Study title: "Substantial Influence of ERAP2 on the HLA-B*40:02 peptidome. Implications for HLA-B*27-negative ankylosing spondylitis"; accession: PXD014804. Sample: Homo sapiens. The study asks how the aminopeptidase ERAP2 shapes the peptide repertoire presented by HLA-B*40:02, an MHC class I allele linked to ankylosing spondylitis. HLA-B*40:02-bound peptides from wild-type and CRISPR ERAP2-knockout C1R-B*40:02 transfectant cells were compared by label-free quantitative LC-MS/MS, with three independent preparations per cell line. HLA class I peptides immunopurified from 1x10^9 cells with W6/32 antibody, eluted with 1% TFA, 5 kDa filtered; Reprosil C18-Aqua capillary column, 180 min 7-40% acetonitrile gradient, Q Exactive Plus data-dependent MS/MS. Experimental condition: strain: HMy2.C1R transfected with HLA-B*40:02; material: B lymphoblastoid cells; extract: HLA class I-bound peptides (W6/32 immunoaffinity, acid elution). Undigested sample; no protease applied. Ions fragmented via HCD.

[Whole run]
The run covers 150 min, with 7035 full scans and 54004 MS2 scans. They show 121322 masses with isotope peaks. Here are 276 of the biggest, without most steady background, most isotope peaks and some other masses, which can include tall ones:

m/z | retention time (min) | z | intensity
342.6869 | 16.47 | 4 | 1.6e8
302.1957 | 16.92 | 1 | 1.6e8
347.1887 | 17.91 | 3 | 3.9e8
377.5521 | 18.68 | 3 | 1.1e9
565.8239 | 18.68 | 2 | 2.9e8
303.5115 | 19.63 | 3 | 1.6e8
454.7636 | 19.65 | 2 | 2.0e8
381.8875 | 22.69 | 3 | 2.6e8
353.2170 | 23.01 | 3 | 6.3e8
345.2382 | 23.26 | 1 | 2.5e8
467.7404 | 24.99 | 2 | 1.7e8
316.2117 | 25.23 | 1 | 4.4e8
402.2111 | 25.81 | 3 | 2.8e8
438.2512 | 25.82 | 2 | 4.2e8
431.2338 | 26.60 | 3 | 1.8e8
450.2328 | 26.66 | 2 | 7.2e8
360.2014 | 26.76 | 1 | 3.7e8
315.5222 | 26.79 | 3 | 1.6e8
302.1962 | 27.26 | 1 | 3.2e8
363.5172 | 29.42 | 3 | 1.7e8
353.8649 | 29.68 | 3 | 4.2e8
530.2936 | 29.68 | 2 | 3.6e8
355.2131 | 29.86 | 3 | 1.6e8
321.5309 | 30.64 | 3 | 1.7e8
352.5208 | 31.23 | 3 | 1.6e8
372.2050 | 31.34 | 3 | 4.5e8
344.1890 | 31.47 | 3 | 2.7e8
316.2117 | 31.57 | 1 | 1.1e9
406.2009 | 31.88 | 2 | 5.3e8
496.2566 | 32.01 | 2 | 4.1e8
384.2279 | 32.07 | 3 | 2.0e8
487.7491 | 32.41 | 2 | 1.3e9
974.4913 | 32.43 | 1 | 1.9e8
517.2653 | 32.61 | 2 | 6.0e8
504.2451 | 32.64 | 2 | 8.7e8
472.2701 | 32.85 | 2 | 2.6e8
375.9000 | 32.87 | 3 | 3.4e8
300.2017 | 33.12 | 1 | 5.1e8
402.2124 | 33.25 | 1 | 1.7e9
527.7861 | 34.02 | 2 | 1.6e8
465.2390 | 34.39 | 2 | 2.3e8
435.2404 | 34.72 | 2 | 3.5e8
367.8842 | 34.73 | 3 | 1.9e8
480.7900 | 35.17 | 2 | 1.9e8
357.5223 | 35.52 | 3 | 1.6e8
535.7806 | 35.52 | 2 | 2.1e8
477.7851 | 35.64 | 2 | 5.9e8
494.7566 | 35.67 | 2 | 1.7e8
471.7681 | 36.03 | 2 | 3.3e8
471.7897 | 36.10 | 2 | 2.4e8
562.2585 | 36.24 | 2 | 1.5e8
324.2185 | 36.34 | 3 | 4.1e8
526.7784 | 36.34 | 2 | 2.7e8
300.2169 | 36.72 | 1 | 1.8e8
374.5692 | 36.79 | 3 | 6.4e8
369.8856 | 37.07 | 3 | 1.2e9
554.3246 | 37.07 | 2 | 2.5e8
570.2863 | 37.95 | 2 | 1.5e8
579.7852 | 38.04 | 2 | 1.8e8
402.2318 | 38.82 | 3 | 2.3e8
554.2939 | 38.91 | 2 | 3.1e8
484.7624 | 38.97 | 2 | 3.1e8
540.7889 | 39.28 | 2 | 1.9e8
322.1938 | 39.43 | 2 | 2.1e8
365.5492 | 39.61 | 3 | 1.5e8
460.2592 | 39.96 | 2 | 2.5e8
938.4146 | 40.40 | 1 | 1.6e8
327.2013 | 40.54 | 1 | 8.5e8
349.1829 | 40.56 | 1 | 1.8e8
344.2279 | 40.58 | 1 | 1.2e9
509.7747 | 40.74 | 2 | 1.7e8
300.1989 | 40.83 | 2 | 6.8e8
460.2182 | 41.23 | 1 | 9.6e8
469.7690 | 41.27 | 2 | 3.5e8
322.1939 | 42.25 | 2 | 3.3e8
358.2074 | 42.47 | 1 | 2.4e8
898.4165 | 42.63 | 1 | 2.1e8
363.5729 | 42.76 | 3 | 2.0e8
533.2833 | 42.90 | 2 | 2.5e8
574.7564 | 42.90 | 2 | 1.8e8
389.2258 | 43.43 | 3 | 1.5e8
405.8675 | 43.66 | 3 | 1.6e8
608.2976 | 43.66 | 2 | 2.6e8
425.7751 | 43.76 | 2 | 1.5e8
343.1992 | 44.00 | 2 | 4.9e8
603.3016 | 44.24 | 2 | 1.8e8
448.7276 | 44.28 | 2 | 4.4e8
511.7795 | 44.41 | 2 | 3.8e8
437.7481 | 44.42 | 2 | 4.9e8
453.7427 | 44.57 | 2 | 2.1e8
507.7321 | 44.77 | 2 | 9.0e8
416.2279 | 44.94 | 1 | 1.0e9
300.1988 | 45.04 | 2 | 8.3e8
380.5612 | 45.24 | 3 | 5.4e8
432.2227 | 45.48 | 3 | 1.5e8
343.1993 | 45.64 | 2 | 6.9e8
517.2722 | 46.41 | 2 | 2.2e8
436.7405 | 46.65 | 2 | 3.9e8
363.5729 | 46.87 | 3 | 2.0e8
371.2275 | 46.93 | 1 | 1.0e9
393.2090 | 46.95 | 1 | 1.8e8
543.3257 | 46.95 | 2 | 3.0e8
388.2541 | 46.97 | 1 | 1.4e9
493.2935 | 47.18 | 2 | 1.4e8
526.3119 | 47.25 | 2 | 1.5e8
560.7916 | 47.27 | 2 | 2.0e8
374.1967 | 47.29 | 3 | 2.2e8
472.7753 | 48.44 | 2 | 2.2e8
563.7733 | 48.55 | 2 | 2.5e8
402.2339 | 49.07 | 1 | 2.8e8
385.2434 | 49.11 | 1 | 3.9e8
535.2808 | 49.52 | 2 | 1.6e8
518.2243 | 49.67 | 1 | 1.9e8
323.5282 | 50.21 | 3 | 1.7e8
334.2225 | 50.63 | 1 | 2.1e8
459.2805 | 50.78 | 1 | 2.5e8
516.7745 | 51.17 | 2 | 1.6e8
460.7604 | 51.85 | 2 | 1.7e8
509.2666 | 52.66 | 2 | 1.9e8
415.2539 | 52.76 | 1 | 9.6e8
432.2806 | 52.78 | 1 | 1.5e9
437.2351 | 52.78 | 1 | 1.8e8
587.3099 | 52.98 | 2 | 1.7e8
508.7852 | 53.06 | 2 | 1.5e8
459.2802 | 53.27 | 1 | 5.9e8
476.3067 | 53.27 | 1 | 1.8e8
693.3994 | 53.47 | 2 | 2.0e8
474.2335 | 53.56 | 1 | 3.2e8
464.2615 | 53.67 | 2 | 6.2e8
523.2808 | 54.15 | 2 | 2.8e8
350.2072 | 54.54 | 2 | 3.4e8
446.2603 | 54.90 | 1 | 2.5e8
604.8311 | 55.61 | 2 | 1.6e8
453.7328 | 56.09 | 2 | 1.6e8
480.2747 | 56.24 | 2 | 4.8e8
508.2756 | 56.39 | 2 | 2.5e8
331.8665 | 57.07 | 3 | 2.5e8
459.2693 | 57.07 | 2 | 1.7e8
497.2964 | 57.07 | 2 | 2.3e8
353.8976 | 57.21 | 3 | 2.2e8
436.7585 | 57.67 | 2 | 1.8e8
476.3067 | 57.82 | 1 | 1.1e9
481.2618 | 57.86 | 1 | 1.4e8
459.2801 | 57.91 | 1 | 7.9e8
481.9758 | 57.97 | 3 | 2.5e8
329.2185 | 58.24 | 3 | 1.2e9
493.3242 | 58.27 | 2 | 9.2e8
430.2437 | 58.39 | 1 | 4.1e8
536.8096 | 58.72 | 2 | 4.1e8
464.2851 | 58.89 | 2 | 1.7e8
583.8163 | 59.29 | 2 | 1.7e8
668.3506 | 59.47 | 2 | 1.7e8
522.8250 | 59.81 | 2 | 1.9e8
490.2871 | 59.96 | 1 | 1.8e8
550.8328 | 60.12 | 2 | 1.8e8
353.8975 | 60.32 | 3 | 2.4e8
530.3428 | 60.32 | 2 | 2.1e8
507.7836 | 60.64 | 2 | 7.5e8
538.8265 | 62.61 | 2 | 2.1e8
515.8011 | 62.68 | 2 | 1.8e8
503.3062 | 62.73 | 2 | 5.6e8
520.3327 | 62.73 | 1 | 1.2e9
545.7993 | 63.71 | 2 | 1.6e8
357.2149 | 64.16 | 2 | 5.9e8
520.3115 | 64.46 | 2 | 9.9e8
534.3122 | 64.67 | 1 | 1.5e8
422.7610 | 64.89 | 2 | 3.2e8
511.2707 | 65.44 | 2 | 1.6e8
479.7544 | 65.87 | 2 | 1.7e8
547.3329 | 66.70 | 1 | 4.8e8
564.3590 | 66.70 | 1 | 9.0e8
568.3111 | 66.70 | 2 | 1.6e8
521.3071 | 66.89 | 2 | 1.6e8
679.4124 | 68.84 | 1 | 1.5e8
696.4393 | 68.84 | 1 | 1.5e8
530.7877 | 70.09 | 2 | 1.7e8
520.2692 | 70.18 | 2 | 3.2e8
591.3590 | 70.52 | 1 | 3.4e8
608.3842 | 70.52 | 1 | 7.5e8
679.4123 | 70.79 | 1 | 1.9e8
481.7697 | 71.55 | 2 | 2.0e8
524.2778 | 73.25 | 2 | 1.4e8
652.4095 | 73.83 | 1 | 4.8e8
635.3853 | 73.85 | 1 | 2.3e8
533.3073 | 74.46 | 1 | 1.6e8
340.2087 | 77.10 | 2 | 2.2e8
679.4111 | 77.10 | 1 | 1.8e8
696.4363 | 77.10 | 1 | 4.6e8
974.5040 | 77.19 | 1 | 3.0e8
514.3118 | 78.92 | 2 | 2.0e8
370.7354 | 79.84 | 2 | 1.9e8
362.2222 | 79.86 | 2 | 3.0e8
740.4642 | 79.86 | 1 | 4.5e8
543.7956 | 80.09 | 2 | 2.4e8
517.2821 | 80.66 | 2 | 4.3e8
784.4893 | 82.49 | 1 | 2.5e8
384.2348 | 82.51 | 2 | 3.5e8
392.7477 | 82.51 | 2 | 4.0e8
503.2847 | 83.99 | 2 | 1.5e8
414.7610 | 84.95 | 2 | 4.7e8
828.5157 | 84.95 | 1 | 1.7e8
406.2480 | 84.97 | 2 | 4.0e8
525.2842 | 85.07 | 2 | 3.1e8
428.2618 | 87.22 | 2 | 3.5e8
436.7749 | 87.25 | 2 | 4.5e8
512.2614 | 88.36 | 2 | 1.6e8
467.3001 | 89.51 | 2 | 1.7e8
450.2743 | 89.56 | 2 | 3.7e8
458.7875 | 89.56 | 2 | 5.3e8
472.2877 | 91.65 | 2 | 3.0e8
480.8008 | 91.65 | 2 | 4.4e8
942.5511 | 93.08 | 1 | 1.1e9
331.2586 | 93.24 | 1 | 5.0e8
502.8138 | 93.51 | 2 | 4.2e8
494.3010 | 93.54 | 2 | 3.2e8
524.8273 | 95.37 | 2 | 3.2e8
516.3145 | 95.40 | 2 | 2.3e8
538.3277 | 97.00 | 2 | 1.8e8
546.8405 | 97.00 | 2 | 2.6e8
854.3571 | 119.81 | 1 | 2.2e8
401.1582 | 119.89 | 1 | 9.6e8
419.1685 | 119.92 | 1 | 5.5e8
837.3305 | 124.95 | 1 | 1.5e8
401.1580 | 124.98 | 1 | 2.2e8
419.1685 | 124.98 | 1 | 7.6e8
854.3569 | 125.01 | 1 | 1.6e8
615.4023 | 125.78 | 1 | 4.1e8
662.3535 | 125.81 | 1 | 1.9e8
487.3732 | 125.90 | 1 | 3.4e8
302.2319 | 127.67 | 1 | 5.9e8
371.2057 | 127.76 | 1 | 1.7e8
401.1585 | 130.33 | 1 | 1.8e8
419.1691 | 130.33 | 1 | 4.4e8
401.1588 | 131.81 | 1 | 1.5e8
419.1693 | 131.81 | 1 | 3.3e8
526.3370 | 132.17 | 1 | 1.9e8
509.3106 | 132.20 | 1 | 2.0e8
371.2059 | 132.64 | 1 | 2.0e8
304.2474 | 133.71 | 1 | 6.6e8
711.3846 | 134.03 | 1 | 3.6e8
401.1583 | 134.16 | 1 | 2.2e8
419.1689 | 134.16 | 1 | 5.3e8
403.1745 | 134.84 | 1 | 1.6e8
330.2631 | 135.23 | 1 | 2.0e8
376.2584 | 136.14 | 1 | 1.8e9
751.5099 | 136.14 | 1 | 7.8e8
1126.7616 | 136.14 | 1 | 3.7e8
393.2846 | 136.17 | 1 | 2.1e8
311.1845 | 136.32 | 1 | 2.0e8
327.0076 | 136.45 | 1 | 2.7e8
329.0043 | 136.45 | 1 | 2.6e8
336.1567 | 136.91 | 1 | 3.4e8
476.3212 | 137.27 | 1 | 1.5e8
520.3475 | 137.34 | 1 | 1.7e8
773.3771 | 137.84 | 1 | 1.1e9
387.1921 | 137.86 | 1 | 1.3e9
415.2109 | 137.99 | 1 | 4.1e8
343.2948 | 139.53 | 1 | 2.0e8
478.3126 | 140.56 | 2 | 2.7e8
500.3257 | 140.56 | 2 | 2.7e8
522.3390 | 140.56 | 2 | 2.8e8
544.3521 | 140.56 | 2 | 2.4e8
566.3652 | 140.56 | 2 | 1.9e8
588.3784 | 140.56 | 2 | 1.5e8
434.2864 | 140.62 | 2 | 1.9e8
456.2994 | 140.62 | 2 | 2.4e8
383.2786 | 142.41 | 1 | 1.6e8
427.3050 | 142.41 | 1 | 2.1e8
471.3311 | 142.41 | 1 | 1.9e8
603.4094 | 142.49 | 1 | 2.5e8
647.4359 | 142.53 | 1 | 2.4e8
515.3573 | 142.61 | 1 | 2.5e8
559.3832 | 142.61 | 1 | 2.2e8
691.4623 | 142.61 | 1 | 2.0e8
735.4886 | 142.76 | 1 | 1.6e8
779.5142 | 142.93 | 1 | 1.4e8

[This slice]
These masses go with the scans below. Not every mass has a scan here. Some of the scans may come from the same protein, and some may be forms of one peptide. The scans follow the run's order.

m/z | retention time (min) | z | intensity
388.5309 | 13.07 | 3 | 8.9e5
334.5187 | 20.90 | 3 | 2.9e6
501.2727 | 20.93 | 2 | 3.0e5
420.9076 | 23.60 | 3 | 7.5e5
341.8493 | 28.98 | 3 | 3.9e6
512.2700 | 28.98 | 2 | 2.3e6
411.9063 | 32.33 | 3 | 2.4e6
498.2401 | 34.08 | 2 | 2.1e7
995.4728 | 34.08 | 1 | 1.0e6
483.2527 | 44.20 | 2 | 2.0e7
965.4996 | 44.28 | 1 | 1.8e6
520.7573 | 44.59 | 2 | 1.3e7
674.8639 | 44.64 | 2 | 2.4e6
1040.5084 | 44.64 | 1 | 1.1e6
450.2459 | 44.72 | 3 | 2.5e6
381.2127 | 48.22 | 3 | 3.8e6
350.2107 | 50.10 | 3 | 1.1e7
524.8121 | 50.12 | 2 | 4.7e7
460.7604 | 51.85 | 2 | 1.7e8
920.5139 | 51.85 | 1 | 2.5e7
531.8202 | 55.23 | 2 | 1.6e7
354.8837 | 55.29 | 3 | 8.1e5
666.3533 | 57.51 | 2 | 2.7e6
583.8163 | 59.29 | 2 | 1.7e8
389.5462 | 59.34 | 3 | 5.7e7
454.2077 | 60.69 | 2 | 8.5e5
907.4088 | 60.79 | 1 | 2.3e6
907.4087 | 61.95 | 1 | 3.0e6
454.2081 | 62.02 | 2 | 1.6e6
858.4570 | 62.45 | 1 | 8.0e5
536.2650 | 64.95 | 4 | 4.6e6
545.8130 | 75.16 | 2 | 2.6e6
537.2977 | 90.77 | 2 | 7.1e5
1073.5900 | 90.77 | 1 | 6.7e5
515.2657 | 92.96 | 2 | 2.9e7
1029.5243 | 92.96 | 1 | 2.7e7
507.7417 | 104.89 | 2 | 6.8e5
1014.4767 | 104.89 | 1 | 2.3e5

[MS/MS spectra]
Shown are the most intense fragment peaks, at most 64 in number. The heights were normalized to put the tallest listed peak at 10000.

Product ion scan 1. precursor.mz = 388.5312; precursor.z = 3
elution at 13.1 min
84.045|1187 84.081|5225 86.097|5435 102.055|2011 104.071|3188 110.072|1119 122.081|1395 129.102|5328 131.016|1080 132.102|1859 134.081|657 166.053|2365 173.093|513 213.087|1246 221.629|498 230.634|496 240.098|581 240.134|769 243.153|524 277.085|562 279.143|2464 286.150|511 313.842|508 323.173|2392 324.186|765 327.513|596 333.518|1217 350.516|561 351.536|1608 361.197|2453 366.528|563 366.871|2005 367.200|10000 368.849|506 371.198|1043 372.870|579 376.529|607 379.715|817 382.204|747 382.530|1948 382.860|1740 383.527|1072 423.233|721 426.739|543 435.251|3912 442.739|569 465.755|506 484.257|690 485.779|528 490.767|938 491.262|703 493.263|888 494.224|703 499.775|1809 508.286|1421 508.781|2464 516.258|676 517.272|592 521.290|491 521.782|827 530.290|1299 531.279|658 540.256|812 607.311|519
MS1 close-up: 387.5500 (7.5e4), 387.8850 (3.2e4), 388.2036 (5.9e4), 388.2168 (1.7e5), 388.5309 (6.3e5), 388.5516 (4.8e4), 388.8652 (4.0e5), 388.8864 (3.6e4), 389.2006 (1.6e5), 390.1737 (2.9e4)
Explained peaks:
166.053  y1 +M[Oxidation]
494.224  y4 +AKE
607.311  y5 +I
286.150  b2 +RE
221.629  b3++ +R
279.143  b4++ +D
435.251  b7++ +IAK
499.775  b8++ +E
277.085  y2-H2O
540.256  b4-NH3
426.739  b7-NH3++
490.767  b8-H2O++
491.262  b8-NH3++
367.200  prec-CH4SO+++
382.530  prec-H2O+++
382.860  prec-NH3+++
84.045  E-H2O immonium
84.081  K-NH3 immonium
86.097  L/I immonium
102.055  E immonium
Candidate: RERDIAKEM[Oxidation]
Estimated confidence: firm
Protein: THO complex subunit 2 (THOC2, Q8NI27)

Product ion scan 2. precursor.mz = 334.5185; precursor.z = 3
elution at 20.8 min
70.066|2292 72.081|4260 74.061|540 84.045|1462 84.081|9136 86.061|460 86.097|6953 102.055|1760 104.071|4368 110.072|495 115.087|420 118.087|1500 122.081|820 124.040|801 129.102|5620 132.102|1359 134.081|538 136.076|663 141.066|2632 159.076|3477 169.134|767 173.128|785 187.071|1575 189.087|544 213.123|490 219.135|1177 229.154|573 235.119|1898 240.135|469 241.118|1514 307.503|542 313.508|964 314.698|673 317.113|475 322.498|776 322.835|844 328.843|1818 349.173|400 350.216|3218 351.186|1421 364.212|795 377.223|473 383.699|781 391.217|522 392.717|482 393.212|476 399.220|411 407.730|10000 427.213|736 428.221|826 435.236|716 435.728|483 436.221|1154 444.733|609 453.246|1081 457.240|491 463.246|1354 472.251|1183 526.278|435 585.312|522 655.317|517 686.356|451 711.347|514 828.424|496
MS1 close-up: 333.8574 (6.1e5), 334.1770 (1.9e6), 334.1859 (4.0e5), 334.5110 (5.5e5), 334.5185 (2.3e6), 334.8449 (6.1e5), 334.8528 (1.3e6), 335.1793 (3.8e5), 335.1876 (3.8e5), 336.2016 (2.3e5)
Explained peaks:
132.102  y1 +I
219.135  y2 +S
453.246  y4 +PH
435.728  b7++
435.236  y4-H2O
428.221  y7-H2O++
240.135  b2-H2O
241.118  b2-NH3
383.699  b6-NH3++
427.213  b7-NH3++
393.212  a3
328.843  prec-NH3+++
526.278  int(YKPH)
70.066  P immonium
84.045  E-H2O immonium
84.081  K-NH3 immonium
86.097  L/I immonium
102.055  E immonium
110.072  H immonium
136.076  Y immonium
Candidate: KEYKPHSI
Estimated confidence: good
Protein: Lysine-specific demethylase 5C (KDM5C, P41229) (or a close relative)

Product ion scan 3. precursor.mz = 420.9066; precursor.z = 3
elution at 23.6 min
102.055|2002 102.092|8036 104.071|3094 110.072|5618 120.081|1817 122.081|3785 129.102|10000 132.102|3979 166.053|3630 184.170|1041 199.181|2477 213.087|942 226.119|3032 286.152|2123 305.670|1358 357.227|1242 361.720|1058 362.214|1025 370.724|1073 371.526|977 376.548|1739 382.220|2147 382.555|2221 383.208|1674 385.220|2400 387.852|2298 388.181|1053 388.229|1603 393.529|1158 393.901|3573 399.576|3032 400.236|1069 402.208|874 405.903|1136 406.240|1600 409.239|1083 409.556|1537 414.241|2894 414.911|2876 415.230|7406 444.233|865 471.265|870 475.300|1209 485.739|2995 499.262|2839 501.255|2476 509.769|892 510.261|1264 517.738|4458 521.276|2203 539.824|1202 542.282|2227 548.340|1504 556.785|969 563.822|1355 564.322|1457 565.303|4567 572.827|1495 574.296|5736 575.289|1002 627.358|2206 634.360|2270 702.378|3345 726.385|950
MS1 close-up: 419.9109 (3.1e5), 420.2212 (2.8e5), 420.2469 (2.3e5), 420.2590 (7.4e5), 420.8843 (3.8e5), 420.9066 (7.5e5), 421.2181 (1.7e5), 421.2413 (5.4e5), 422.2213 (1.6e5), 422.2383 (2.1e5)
Explained peaks:
166.053  y1 +M[Oxidation]
521.276  y4 +KVQ
634.360  y5 +L
286.152  b2 +RE
385.220  b3 +V
499.262  b4 +N
627.358  b5 +K
370.724  b6++ +L
548.340  b9++ +KVQ
305.670  b5-NH3++
361.720  b6-H2O++
362.214  b6-NH3++
475.300  b8-H2O++
539.824  b9-NH3++
357.227  a3
471.265  a4
399.576  prec-CH4SO+++
415.230  prec-NH3+++
102.055  E immonium
Candidate: REVNKLKVQM[Oxidation]
Estimated confidence: firm
Protein: THO complex subunit 2 (THOC2, Q8NI27)

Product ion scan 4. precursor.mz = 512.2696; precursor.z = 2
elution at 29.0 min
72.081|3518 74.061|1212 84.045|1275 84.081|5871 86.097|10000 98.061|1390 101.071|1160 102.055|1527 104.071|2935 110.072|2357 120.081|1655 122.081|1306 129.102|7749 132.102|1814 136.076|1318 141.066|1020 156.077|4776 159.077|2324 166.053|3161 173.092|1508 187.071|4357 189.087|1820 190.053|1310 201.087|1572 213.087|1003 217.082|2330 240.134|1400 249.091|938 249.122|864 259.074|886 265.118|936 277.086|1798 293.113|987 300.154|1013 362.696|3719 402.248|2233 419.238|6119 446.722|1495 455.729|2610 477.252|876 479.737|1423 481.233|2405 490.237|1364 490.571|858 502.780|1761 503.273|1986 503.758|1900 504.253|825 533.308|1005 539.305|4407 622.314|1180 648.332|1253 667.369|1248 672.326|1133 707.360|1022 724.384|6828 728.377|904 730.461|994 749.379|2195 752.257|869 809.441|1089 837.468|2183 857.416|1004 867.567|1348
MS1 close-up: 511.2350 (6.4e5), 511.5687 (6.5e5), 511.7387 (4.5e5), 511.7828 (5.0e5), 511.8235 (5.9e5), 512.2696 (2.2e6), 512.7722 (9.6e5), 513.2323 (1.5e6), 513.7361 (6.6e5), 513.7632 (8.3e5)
Explained peaks:
132.102  y1 +L
402.248  y3 +NR
539.305  y4 +H
667.369  y5 +Q
724.384  y6 +G
362.696  y6++
837.468  y7 +L
419.238  y7++
187.071  b2 +GE
300.154  b3 +L
446.722  b8++
707.360  y6-NH3
159.077  a2
503.758  prec-NH3++
84.045  E-H2O immonium
86.097  L/I immonium
101.071  Q immonium
102.055  E immonium
110.072  H immonium
Candidate: GELGQHNRL
Estimated confidence: firm
Protein: Rho GTPase-activating protein 24 (ARHGAP24, Q8N264)

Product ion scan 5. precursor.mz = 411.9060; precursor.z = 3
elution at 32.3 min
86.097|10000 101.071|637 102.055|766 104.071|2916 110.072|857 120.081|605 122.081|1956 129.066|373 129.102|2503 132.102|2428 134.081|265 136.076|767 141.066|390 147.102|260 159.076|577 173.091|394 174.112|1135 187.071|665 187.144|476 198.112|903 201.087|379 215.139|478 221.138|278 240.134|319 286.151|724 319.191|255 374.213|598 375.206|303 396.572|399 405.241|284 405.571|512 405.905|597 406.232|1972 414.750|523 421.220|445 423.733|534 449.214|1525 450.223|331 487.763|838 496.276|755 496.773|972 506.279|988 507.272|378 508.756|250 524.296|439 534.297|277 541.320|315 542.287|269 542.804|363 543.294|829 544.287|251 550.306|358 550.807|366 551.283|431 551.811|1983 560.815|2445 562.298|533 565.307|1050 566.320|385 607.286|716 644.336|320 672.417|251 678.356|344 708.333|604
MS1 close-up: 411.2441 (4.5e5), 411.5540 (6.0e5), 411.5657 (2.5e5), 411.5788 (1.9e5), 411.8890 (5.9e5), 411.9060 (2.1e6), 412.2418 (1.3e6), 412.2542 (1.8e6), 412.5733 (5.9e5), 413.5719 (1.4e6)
Explained peaks:
132.102  y1 +L
672.417  y5
286.151  b2 +RE
449.214  b3 +Y
562.298  b4 +L
423.733  b6++ +QR
487.763  b7++ +Q
551.811  b8++ +K
544.287  b4-H2O
542.804  b8-H2O++
543.294  b8-NH3++
421.220  a3
405.905  prec-H2O+++
406.232  prec-NH3+++
541.320  int(QRQK)
86.097  L/I immonium
101.071  Q immonium
102.055  E immonium
136.076  Y immonium
Candidate: REYLQRQKL
Estimated confidence: firm
Protein: tRNA wybutosine-synthesizing protein 2 homolog (TRMT12, Q53H54)

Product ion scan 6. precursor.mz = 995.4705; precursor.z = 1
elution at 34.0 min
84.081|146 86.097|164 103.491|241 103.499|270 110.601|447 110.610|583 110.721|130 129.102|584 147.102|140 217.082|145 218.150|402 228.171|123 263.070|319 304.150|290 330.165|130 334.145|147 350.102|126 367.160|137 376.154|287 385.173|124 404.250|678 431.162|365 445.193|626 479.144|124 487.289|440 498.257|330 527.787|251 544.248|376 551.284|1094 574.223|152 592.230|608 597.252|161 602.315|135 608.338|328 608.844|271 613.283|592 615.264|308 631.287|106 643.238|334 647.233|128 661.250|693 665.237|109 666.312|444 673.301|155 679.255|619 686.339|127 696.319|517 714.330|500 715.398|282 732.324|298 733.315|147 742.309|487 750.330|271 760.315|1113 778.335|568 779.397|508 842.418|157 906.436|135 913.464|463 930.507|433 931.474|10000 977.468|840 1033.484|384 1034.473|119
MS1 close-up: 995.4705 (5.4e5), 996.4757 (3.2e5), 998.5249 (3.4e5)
Explained peaks:
218.150  y2 +KA
404.250  y4 +SV
551.284  y5 +M[Oxidation]
666.312  y6 +D
779.397  y7 +I
217.082  b2 +SE
330.165  b3 +I
445.193  b4 +D
592.230  b5 +M[Oxidation]
679.255  b6 +S
778.335  b7 +V
487.289  y5-CH4SO
602.315  y6-CH4SO
715.398  y7-CH4SO
574.223  b5-H2O
615.264  b6-CH4SO
661.250  b6-H2O
714.330  b7-CH4SO
760.315  b7-H2O
750.330  a7
931.474  prec-CH4SO
977.468  prec-H2O
334.145  int(M[Oxidation]SV)
350.102  int(DM[Oxidation]S)
376.154  int(IDM[Oxidation])
84.081  K-NH3 immonium
86.097  L/I immonium
Candidate: SEIDM[Oxidation]SVKA
Estimated confidence: firm
Protein: Sodium-dependent phosphate transporter 1 (SLC20A1, Q8WUM9)

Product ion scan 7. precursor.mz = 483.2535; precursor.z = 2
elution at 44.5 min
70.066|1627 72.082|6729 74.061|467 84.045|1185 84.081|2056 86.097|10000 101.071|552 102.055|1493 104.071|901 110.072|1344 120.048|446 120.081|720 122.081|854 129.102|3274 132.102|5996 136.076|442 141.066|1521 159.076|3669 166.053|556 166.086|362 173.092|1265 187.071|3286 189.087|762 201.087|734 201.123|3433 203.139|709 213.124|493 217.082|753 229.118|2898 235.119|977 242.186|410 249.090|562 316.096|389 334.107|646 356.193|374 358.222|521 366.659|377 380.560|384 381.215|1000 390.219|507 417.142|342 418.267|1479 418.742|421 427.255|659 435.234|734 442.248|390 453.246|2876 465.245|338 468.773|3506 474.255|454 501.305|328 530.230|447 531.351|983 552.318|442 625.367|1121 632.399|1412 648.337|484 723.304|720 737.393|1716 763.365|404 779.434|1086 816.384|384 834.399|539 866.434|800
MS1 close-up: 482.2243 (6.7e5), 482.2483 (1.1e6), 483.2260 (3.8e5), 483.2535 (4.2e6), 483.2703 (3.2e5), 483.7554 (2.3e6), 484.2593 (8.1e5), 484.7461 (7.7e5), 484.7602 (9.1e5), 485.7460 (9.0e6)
Explained peaks:
132.102  y1 +L
203.139  y2 +A
418.267  y4 +KS
531.351  y5 +L
632.399  y6 +T
779.434  y7 +M[Oxidation]
390.219  y7++
187.071  b2 +GE
334.107  b3 +M[Oxidation]
763.365  b7
834.399  b8 +A
201.123  y4-NH3++
358.222  y7-CH4SO++
381.215  y7-H2O++
316.096  b3-H2O
417.142  b4-H2O
530.230  b5-H2O
159.076  a2
242.186  int(LK)
249.090  int(M[Oxidation]T)
74.061  T immonium
84.045  E-H2O immonium
84.081  K-NH3 immonium
86.097  L/I immonium
102.055  E immonium
Candidate: GEM[Oxidation]TLKSAL
Estimated confidence: firm
Protein: Proteasome subunit alpha type-4 (PSMA4, P25789)
Probably mixed in: VEGQVPHSL/2 at m/z 483.26, with b2 229.118, y3 356.193, y4 453.246, y5 552.318, y7 737.393, y8 866.434

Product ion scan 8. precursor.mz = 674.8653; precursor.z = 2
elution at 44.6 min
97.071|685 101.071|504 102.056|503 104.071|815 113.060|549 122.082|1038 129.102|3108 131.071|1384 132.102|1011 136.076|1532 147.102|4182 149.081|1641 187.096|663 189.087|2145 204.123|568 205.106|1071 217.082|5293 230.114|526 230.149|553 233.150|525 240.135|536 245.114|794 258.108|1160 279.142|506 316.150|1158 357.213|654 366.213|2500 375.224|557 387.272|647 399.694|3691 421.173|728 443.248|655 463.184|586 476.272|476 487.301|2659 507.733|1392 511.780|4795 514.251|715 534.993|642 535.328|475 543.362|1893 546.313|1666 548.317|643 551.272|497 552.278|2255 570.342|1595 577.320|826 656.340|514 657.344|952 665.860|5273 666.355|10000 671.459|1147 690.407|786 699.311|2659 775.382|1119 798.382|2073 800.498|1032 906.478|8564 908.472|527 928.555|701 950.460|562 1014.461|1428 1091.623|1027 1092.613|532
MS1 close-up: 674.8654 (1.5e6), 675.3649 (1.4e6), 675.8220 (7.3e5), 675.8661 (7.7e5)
Explained peaks:
132.102  y1 +L
387.272  y3 +RV
543.362  y5 +GV
671.459  y6 +K
800.498  y7 +E
928.555  y8 +Q
1091.623  y9 +Y
546.313  y9++
258.108  b2 +QE
421.173  b3 +Y
551.272  b9-NH3++
101.071  a1
230.114  a2
665.860  prec-H2O++
666.355  prec-NH3++
102.056  E immonium
136.076  Y immonium
Candidate: QEYQEKGVRVL
Estimated confidence: firm
Protein: Actin-related protein 2 (ACTR2, P61160)

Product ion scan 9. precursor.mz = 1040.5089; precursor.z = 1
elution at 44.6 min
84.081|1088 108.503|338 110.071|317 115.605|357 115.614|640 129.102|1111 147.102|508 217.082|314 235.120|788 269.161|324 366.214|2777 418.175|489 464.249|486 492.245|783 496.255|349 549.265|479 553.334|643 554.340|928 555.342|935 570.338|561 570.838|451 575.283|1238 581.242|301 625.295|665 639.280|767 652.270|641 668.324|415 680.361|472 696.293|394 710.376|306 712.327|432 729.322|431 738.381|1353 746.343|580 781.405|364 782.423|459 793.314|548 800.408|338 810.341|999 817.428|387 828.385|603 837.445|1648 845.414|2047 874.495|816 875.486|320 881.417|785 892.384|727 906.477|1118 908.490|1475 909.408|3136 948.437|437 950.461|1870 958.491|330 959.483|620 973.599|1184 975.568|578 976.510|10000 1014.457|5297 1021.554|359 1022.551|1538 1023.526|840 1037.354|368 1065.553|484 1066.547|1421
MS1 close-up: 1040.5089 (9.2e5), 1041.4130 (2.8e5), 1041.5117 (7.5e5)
Explained peaks:
549.265  y5
712.327  y6 +Y
492.245  b4
639.280  b5 +M[Oxidation]
696.293  b6 +G
810.341  b7 +N
909.408  b8 +V
575.283  b5-CH4SO
746.343  b7-CH4SO
793.314  b7-NH3
845.414  b8-CH4SO
892.384  b8-NH3
464.249  a4
881.417  a8
976.510  prec-CH4SO
84.081  K-NH3 immonium
Candidate: KEAYM[Oxidation]GNVL
Estimated confidence: good
Protein: Acetyl-CoA acetyltransferase, mitochondrial (ACAT1, P24752)

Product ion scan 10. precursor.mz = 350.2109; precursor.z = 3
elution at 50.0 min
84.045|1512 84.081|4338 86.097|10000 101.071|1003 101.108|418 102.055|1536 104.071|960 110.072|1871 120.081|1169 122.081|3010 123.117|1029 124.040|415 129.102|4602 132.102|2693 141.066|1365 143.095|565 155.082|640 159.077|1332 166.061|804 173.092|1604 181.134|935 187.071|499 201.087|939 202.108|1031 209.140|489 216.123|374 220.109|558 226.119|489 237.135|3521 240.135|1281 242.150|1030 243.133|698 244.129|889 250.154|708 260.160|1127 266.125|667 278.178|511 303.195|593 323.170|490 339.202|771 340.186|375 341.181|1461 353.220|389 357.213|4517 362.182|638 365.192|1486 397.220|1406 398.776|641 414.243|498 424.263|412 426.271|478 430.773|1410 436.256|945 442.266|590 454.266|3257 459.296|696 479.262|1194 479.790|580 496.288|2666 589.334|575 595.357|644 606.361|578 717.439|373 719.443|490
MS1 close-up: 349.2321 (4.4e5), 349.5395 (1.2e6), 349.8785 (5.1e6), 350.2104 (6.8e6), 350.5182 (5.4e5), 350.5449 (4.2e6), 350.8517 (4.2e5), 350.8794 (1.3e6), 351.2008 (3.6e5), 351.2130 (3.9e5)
Explained peaks:
132.102  y1 +L
260.160  y2 +Q
397.220  y3 +H
496.288  y4 +V
595.357  y5 +V
244.129  b2 +KD
357.213  b3 +I
454.266  b4 +P
242.150  y2-H2O
243.133  y2-NH3
479.262  y4-NH3
240.135  y4-NH3++
226.119  b2-H2O
339.202  b3-H2O
340.186  b3-NH3
436.256  b4-H2O
101.108  a1
426.271  a4
209.140  int(VH-CO)
237.135  int(VH)
266.125  int(HQ)
365.192  int(VHQ)
84.045  Q-NH3 immonium
84.081  K-NH3 immonium
86.097  L/I immonium
101.071  Q immonium
110.072  H immonium
Candidate: KDIPVVHQL
Estimated confidence: firm
Protein: Glycylpeptide N-tetradecanoyltransferase 1 (NMT1, P30419)
Probably mixed in: AEKLFKQAL/3 at m/z 349.88, with b2 201.087, b4 442.266, y4 459.296, b5 589.334, y5 606.361, y6 719.443

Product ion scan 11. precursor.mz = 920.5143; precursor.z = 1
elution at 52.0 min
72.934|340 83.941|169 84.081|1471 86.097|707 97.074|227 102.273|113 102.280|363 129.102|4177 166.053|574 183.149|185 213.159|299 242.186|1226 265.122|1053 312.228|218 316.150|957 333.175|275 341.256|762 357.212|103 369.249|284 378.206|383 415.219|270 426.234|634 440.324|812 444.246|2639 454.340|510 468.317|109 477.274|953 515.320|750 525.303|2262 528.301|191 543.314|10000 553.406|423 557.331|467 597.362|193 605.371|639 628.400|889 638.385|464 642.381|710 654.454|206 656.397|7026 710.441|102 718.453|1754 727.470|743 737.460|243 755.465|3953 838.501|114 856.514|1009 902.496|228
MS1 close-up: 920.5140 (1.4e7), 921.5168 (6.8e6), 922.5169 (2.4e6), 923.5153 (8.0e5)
Explained peaks:
166.053  y1 +M[Oxidation]
265.122  y2 +V
378.206  y3 +I
477.274  y4 +V
605.371  y5 +K
718.453  y6 +L
316.150  b3 +SDL
444.246  b4 +K
543.314  b5 +V
656.397  b6 +I
755.465  b7 +V
654.454  y6-CH4SO
426.234  b4-H2O
525.303  b5-H2O
638.385  b6-H2O
737.460  b7-H2O
515.320  a5
628.400  a6
727.470  a7
856.514  prec-CH4SO
902.496  prec-H2O
213.159  int(VI)
242.186  int(LK)
312.228  int(VIV)
341.256  int(LKV)
357.212  int(DLK)
440.324  int(KVIV)
454.340  int(LKVI)
84.081  K-NH3 immonium
86.097  L/I immonium
Candidate: SDLKVIVM[Oxidation]
Estimated confidence: firm
Protein: ATP-dependent RNA helicase DHX15 (DHX15, O43143)

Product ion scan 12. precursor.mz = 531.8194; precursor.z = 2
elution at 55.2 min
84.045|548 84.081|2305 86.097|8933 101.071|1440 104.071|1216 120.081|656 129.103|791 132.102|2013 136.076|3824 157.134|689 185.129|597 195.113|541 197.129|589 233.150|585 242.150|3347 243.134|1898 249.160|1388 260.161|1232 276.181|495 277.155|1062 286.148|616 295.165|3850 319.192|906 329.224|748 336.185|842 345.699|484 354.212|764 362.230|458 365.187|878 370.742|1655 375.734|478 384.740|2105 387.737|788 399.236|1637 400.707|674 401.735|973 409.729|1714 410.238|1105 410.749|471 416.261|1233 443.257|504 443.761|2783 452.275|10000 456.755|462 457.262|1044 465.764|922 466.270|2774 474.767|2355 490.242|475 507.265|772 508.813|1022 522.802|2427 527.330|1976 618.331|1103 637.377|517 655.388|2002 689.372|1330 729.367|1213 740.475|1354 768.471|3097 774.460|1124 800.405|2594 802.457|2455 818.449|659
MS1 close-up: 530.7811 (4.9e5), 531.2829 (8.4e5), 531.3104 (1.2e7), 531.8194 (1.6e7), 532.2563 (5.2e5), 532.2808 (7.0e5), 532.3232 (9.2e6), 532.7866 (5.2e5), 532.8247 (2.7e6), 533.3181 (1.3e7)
Explained peaks:
132.102  y1 +L
295.165  y2 +Y
286.148  b2 +RE
399.236  b3 +L
527.330  b4 +K
655.388  b5 +Q
768.471  b6 +L
384.740  b6++
466.270  b7++ +Y
277.155  y2-H2O
637.377  b5-H2O
319.192  b5-H2O++
375.734  b6-H2O++
457.262  b7-H2O++
740.475  a6
84.045  E-H2O immonium
84.081  K-NH3 immonium
86.097  L/I immonium
101.071  Q immonium
136.076  Y immonium
Candidate: RELKQLYL
Estimated confidence: firm
Protein: Actin-related protein 2 (ACTR2, P61160)

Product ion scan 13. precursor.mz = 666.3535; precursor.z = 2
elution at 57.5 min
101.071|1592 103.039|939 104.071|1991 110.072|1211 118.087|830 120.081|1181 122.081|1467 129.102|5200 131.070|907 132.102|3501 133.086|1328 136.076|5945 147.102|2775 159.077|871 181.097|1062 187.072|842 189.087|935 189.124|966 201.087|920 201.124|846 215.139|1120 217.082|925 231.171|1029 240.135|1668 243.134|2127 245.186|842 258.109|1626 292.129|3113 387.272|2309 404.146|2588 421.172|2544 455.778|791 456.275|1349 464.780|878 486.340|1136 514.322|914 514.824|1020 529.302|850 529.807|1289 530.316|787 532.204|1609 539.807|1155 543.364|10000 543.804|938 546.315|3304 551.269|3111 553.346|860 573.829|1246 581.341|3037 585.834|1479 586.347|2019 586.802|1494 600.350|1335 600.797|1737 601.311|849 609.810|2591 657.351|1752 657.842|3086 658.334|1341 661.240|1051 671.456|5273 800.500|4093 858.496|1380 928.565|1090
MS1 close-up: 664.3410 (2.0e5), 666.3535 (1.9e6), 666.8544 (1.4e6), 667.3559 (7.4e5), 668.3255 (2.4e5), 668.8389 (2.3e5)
Against scan 8, this peptide measures about 17.02 Da lighter. Recurring here: that scan's y1, y3, y5, y6, y7, y8 and y9++. Moved by the same mass: that scan's b3 to 404.146.
Explained peaks:
132.102  y1 +L
231.171  y2 +V
387.272  y3 +R
486.340  y4 +V
543.364  y5 +G
671.456  y6 +K
800.500  y7 +E
928.565  y8 +Q
464.780  y8++
546.315  y9++ +Y
404.146  b3 +[Gln->pyro-Glu]-QEY
532.204  b4 +Q
661.240  b5 +E
551.269  b9++
455.778  y8-H2O++
456.275  y8-NH3++
657.351  prec-H2O++
657.842  prec-NH3++
258.109  int(QE)
292.129  int(YQ)
421.172  int(EYQ)
101.071  Q immonium
136.076  Y immonium
Candidate: [Gln->pyro-Glu]-QEYQEKGVRVL
Estimated confidence: firm
Protein: Actin-related protein 2 (ACTR2, P61160)

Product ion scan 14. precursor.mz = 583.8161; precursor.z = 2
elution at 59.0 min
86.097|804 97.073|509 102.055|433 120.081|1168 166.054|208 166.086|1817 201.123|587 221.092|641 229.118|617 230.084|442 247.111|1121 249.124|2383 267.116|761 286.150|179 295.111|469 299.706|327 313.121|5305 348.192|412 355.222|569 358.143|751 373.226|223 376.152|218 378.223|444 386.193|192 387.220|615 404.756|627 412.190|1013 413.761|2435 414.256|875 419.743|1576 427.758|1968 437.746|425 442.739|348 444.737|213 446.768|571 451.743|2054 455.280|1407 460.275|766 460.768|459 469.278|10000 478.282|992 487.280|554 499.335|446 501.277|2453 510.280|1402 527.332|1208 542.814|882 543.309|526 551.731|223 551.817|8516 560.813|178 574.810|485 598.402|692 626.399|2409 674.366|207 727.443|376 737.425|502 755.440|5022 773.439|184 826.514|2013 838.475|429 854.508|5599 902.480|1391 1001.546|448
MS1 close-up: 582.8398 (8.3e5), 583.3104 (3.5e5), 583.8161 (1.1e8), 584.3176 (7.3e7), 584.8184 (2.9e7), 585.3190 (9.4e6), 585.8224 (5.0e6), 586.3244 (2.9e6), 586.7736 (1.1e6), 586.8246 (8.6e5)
Explained peaks:
166.086  y1 +F
313.121  y2 +M[Oxidation]
412.190  y3 +V
286.150  b2 +RE
527.332  b4 +KI
626.399  b5 +V
755.440  b6 +E
378.223  b6++
854.508  b7 +V
427.758  b7++
1001.546  b8 +M[Oxidation]
501.277  b8++
249.124  y2-CH4SO
295.111  y2-H2O
348.192  y3-CH4SO
737.425  b6-H2O
499.335  a4
598.402  a5
727.443  a6
826.514  a7
551.817  prec-CH4SO++
574.810  prec-H2O++
358.143  int(EVM[Oxidation]-H2O)
376.152  int(EVM[Oxidation])
86.097  L/I immonium
102.055  E immonium
120.081  F immonium
Candidate: REKIVEVM[Oxidation]F
Estimated confidence: firm
Protein: Actin-related protein 2 (ACTR2, P61160)

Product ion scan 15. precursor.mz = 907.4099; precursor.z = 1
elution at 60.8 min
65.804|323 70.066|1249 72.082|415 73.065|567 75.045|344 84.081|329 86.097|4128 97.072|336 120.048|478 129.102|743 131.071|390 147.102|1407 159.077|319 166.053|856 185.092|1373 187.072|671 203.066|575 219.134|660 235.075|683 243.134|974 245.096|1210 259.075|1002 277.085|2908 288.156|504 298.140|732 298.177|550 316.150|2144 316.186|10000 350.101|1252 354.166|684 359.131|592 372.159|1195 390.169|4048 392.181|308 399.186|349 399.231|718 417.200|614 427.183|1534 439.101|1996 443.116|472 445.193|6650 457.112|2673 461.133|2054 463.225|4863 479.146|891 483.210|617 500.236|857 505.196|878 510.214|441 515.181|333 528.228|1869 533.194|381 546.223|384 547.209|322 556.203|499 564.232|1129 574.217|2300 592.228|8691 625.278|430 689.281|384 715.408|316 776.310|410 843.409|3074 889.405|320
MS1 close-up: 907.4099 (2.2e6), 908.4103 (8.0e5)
Explained peaks:
219.134  y2 +SL
316.186  y3 +P
463.225  y4 +M[Oxidation]
203.066  b2 +SD
316.150  b3 +L
445.193  b4 +E
592.228  b5 +M[Oxidation]
689.281  b6 +P
776.310  b7 +S
298.177  y3-H2O
427.183  b4-H2O
528.228  b5-CH4SO
574.217  b5-H2O
625.278  b6-CH4SO
288.156  a3
417.200  a4
564.232  a5
843.409  prec-CH4SO
889.405  prec-H2O
185.092  int(PS)
243.134  int(LE)
245.096  int(M[Oxidation]P)
259.075  int(EM[Oxidation]-H2O)
277.085  int(EM[Oxidation])
372.159  int(LEM[Oxidation]-H2O)
390.169  int(LEM[Oxidation])
505.196  int(DLEM[Oxidation])
70.066  P immonium
86.097  L/I immonium
Candidate: SDLEM[Oxidation]PSL
Estimated confidence: firm
Protein: Transcriptional activator Myb (MYB, P10242)

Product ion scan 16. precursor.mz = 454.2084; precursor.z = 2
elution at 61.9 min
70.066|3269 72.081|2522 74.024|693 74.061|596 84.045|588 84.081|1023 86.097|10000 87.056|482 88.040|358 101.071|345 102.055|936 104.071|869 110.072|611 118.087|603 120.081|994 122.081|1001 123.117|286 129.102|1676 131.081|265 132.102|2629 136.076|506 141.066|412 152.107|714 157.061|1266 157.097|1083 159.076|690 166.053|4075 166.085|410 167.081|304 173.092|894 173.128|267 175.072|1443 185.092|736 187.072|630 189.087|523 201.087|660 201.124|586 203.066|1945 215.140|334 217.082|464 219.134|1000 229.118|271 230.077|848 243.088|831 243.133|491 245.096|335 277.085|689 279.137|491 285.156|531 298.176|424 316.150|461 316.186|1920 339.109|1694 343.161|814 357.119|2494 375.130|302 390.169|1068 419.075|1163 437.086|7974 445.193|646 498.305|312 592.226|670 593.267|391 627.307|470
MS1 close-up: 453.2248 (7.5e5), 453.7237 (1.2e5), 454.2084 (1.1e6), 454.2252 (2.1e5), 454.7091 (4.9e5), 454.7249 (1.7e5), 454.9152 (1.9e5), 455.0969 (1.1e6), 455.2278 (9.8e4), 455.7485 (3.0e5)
The same neutral mass as scan 15, at another charge. Recurring here: that scan's b2, b3, b4, b5, y2 and y3.
Explained peaks:
132.102  y1 +L
219.134  y2 +S
316.186  y3 +P
203.066  b2 +SD
316.150  b3 +L
445.193  b4 +E
592.226  b5 +M[Oxidation]
201.124  y2-H2O
298.176  y3-H2O
175.072  a2
390.169  int(LEM[Oxidation])
70.066  P immonium
84.045  E-H2O immonium
86.097  L/I immonium
88.040  D immonium
102.055  E immonium
Candidate: SDLEM[Oxidation]PSL
Estimated confidence: firm
Protein: Transcriptional activator Myb (MYB, P10242)

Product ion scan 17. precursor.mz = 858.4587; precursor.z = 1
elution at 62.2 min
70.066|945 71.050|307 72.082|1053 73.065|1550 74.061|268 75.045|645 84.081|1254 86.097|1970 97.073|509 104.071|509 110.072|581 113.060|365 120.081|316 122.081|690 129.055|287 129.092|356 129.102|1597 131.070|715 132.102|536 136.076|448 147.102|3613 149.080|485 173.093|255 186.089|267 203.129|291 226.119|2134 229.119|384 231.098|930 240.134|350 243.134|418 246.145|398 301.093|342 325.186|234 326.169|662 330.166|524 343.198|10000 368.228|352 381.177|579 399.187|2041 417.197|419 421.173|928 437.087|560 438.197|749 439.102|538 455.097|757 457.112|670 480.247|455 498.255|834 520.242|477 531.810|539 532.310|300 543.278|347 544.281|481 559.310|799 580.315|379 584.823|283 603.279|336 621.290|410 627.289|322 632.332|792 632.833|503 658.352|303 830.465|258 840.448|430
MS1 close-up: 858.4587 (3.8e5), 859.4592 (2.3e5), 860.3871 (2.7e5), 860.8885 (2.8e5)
Explained peaks:
246.145  y2 +QV
343.198  y3 +P
231.098  b2 +TE
330.166  b3 +V
417.197  b4 +S
325.186  y3-H2O
399.187  b4-H2O
498.255  b5-H2O
74.061  a1
840.448  prec-H2O
70.066  P immonium
72.082  V immonium
Candidate: TEVSVPQV
Estimated confidence: good
Alternative assignments: DLTSVPNL [speculative]
Protein: Poly(A) polymerase alpha (PAPOLA, P51003)

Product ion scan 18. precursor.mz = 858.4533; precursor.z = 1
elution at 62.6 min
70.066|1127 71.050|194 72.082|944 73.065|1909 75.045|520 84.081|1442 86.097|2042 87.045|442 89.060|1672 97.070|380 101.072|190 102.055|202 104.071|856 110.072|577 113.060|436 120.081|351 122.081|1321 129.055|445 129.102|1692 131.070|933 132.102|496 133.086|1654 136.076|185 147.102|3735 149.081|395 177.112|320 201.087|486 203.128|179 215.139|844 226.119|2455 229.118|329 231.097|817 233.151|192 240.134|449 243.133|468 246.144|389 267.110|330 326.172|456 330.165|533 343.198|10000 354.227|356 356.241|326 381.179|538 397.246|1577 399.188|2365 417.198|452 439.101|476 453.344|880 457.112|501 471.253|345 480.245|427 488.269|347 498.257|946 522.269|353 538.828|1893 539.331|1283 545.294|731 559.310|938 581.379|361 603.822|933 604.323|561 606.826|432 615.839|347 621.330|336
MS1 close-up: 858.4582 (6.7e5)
The same precursor as scan 17 and at about the same time. Recurring here: scan 17's b2, b3, b4, y2 and y3.
Explained peaks:
246.144  y2 +QV
343.198  y3 +P
231.097  b2 +TE
330.165  b3 +V
417.198  b4 +S
399.188  b4-H2O
498.257  b5-H2O
70.066  P immonium
72.082  V immonium
101.072  Q immonium
102.055  E immonium
Candidate: TEVSVPQV
Estimated confidence: good
Alternative assignments: DLTSVPNL [speculative]
Protein: Poly(A) polymerase alpha (PAPOLA, P51003)

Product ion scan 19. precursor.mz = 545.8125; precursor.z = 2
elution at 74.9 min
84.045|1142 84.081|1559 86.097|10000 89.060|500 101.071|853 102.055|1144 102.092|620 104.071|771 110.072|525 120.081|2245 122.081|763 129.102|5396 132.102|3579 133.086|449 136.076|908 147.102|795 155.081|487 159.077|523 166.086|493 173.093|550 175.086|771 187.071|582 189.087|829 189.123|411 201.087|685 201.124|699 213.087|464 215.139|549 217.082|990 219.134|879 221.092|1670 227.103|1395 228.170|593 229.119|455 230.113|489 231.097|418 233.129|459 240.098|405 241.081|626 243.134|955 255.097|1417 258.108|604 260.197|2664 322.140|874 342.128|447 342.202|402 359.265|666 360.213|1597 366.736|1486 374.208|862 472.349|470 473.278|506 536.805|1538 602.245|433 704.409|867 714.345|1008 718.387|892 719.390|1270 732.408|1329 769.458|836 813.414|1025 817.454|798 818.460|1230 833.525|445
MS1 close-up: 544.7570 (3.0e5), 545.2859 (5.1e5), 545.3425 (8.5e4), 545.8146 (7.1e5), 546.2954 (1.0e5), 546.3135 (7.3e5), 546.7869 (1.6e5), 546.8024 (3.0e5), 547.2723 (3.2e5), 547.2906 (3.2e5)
Explained peaks:
132.102  y1 +L
260.197  y2 +K
359.265  y3 +V
472.349  y4 +L
366.736  y6++ +PY
258.108  b2 +QE
240.098  b2-H2O
241.081  b2-NH3
342.128  b3-NH3
602.245  b5-NH3
714.345  b6-H2O
813.414  b7-H2O
101.071  a1
230.113  a2
536.805  prec-H2O++
374.208  int(PYL)
473.278  int(PYLV)
84.045  E-H2O immonium
84.081  K-NH3 immonium
86.097  L/I immonium
102.055  E immonium
136.076  Y immonium
Candidate: QETPYLVKL
Estimated confidence: firm
Protein: Segment polarity protein dishevelled homolog DVL-3 (DVL3, Q92997)

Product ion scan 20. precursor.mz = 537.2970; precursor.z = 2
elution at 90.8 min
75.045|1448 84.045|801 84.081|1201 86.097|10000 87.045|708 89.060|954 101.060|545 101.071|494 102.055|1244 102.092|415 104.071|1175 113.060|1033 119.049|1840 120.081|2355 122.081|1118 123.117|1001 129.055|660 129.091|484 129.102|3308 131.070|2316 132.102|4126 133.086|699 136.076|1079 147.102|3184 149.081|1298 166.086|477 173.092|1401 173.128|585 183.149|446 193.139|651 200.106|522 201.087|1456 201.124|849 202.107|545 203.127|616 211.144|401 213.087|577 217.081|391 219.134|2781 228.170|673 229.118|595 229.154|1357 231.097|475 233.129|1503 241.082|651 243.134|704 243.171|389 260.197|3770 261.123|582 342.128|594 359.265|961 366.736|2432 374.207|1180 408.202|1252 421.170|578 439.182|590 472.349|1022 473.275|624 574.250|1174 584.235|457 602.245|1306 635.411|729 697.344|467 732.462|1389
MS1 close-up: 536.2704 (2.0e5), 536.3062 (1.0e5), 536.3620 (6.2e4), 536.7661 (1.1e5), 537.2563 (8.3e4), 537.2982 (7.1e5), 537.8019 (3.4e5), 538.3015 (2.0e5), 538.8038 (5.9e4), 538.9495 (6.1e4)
Against scan 19, this peptide measures about 17.03 Da lighter. The peaks in common include that scan's y1, y2, y3, y4 and y6++. Shifted by that mass: scan 19's b2 to 241.082.
Explained peaks:
132.102  y1 +L
260.197  y2 +K
359.265  y3 +V
472.349  y4 +L
635.411  y5 +Y
732.462  y6 +P
366.736  y6++
241.082  b2 +[Gln->pyro-Glu]-QE
342.128  b3 +T
439.182  b4 +P
602.245  b5 +Y
243.171  y2-NH3
421.170  b4-H2O
584.235  b5-H2O
84.045  a1
213.087  a2
574.250  a5
374.207  int(PYL)
473.275  int(PYLV)
84.081  K-NH3 immonium
86.097  L/I immonium
101.071  Q immonium
102.055  E immonium
136.076  Y immonium
Candidate: [Gln->pyro-Glu]-QETPYLVKL
Estimated confidence: firm
Protein: Segment polarity protein dishevelled homolog DVL-3 (DVL3, Q92997)

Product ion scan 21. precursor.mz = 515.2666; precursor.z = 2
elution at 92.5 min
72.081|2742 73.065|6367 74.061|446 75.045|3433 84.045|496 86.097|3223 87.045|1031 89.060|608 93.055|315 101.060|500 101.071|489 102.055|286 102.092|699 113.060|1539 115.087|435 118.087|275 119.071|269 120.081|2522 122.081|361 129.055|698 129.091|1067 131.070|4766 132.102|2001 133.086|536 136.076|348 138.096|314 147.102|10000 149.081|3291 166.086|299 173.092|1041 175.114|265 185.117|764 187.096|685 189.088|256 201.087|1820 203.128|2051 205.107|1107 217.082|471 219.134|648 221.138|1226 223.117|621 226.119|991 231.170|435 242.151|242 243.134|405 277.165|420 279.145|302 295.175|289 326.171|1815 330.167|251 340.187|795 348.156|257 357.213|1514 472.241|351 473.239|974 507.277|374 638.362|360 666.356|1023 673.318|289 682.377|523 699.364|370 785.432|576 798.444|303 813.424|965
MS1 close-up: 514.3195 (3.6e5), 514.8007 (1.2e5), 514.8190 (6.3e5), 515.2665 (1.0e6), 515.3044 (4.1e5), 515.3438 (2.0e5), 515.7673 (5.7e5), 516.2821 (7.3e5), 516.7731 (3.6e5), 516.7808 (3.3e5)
Explained peaks:
132.102  y1 +L
357.213  y3 +PQ
472.241  y4 +D
682.377  y6 +PL
201.087  b2 +AE
348.156  b3 +F
673.318  b6 +PLD
242.151  y2-H2O
243.134  y2-NH3
340.187  y3-NH3
173.092  a2
84.045  E-H2O immonium
86.097  L/I immonium
101.071  Q immonium
102.055  E immonium
120.081  F immonium
Candidate: AEFPLDPQL
Estimated confidence: firm
Protein: ATP-dependent RNA helicase DHX15 (DHX15, O43143)

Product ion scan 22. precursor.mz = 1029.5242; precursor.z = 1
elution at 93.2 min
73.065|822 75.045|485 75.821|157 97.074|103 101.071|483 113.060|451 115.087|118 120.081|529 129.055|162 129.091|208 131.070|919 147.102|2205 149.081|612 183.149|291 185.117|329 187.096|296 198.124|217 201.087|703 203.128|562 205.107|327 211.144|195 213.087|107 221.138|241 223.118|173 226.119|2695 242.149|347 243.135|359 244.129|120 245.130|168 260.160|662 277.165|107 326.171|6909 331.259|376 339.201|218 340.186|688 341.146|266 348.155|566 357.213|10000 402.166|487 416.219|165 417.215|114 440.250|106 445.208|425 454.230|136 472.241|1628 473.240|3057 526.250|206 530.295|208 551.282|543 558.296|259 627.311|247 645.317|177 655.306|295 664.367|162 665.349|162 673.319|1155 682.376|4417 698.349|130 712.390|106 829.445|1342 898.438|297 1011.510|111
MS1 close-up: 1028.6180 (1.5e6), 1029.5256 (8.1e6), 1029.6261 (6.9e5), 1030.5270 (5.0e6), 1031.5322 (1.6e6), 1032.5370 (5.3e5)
The same neutral mass as scan 21, in a different charge state. The peaks in common include that scan's b2, b3, b6, y3, y4 and y6.
Explained peaks:
260.160  y2 +QL
357.213  y3 +P
472.241  y4 +D
682.376  y6 +PL
829.445  y7 +F
201.087  b2 +AE
348.155  b3 +F
445.208  b4 +P
558.296  b5 +L
673.319  b6 +D
898.438  b8 +PQ
242.149  y2-H2O
339.201  y3-H2O
454.230  y4-H2O
664.367  y6-H2O
665.349  y6-NH3
655.306  b6-H2O
417.215  a4
530.295  a5
1011.510  prec-H2O
183.149  int(PL-CO)
198.124  int(PQ-CO)
211.144  int(PL)
213.087  int(DP)
226.119  int(PQ)
245.130  int(FP)
326.171  int(PLD)
341.146  int(DPQ)
473.240  int(FPLD)
551.282  int(PLDPQ)
101.071  Q immonium
120.081  F immonium
Candidate: AEFPLDPQL
Estimated confidence: firm
Protein: ATP-dependent RNA helicase DHX15 (DHX15, O43143)

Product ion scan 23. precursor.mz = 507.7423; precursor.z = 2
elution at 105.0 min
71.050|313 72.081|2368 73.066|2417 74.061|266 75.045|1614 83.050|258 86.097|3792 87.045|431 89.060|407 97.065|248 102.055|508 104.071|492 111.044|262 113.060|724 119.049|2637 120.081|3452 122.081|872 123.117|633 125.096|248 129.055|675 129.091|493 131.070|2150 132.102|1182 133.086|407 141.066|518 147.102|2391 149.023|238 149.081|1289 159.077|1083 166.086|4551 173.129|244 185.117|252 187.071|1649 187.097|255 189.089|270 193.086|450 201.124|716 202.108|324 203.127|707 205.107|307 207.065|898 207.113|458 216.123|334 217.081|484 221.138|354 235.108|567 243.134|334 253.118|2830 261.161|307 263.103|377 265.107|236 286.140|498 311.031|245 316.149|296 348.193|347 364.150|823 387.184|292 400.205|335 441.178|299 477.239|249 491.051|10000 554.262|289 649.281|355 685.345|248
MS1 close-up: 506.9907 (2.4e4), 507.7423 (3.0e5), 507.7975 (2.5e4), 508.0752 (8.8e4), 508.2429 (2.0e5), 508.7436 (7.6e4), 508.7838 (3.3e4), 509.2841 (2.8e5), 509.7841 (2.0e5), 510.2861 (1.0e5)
Explained peaks:
166.086  y1 +F
253.118  y2 +S
187.071  b2 +GE
286.140  b3 +V
387.184  b4 +T
649.281  b6 +DF
235.108  y2-H2O
348.193  y3-H2O
159.077  a2
316.149  int(VTD)
364.150  int(TDF)
72.081  V immonium
74.061  T immonium
86.097  L/I immonium
102.055  E immonium
120.081  F immonium
Candidate: GEVTDFLSF
Estimated confidence: firm
Protein: Glycylpeptide N-tetradecanoyltransferase 1 (NMT1, P30419)

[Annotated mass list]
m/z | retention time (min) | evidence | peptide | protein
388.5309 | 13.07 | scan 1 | RERDIAKEM[Oxidation] | THOC2
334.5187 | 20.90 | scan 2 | KEYKPHSI | KDM5C (or a close relative)
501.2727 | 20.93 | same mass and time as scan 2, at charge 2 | KEYKPHSI | KDM5C (or a close relative)
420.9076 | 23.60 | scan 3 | REVNKLKVQM[Oxidation] | THOC2
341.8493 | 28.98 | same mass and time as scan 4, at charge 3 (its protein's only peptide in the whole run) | GELGQHNRL | ARHGAP24 (rests on one peptide)
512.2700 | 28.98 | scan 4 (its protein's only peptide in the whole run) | GELGQHNRL | ARHGAP24 (rests on one peptide)
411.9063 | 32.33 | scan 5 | REYLQRQKL | TRMT12
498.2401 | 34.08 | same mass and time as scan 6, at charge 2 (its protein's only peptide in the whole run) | SEIDM[Oxidation]SVKA | SLC20A1 (rests on one peptide)
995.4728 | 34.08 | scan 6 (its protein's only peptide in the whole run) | SEIDM[Oxidation]SVKA | SLC20A1 (rests on one peptide)
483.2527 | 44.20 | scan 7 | GEM[Oxidation]TLKSAL | PSMA4
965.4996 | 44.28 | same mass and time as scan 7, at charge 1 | GEM[Oxidation]TLKSAL | PSMA4
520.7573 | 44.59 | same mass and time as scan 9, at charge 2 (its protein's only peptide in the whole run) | KEAYM[Oxidation]GNVL | ACAT1 (rests on one peptide)
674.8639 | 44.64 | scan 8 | QEYQEKGVRVL | ACTR2
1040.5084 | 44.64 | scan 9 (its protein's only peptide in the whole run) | KEAYM[Oxidation]GNVL | ACAT1 (rests on one peptide)
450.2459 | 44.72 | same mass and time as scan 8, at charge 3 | QEYQEKGVRVL | ACTR2
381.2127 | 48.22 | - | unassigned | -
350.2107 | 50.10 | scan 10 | KDIPVVHQL | NMT1
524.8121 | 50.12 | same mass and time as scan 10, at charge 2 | KDIPVVHQL | NMT1
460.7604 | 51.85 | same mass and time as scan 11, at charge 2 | SDLKVIVM[Oxidation] | DHX15
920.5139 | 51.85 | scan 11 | SDLKVIVM[Oxidation] | DHX15
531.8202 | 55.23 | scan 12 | RELKQLYL | ACTR2
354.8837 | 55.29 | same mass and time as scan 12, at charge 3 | RELKQLYL | ACTR2
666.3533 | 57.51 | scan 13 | [Gln->pyro-Glu]-QEYQEKGVRVL | ACTR2
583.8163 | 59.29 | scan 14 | REKIVEVM[Oxidation]F | ACTR2
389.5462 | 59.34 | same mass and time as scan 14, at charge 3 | REKIVEVM[Oxidation]F | ACTR2
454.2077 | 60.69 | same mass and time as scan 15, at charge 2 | SDLEM[Oxidation]PSL | MYB
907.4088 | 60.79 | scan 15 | SDLEM[Oxidation]PSL | MYB
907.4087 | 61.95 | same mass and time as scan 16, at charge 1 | SDLEM[Oxidation]PSL | MYB
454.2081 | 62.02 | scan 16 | SDLEM[Oxidation]PSL | MYB
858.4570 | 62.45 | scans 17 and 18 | TEVSVPQV | PAPOLA
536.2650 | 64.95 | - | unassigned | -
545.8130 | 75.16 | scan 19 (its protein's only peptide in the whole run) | QETPYLVKL | DVL3 (rests on one peptide)
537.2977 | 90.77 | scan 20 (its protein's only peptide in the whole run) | [Gln->pyro-Glu]-QETPYLVKL | DVL3 (rests on one peptide)
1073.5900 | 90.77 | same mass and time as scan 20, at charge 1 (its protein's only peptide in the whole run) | [Gln->pyro-Glu]-QETPYLVKL | DVL3 (rests on one peptide)
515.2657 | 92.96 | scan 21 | AEFPLDPQL | DHX15
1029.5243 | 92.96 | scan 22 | AEFPLDPQL | DHX15
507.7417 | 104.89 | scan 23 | GEVTDFLSF | NMT1
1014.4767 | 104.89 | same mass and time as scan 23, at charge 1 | GEVTDFLSF | NMT1

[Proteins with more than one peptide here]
- Scans 1 and 3: 2 peptides of THO complex subunit 2 (THOC2, Q8NI27). These scans cover residues 901-910 and 1365-1373 of its 1593 residues.
- Scans 8, 12, 13 and 14: 3 peptides of Actin-related protein 2 (ACTR2, P61160). These scans cover residues 120-128, 319-326 and 376-386 of its 394 residues.
- Scans 10 and 23: 2 peptides of Glycylpeptide N-tetradecanoyltransferase 1 (NMT1, P30419). These scans cover residues 344-352 and 392-400 of its 496 residues.
- Scans 11, 21 and 22: 2 peptides of ATP-dependent RNA helicase DHX15 (DHX15, O43143). These scans cover residues 284-291 and 563-571 of its 795 residues.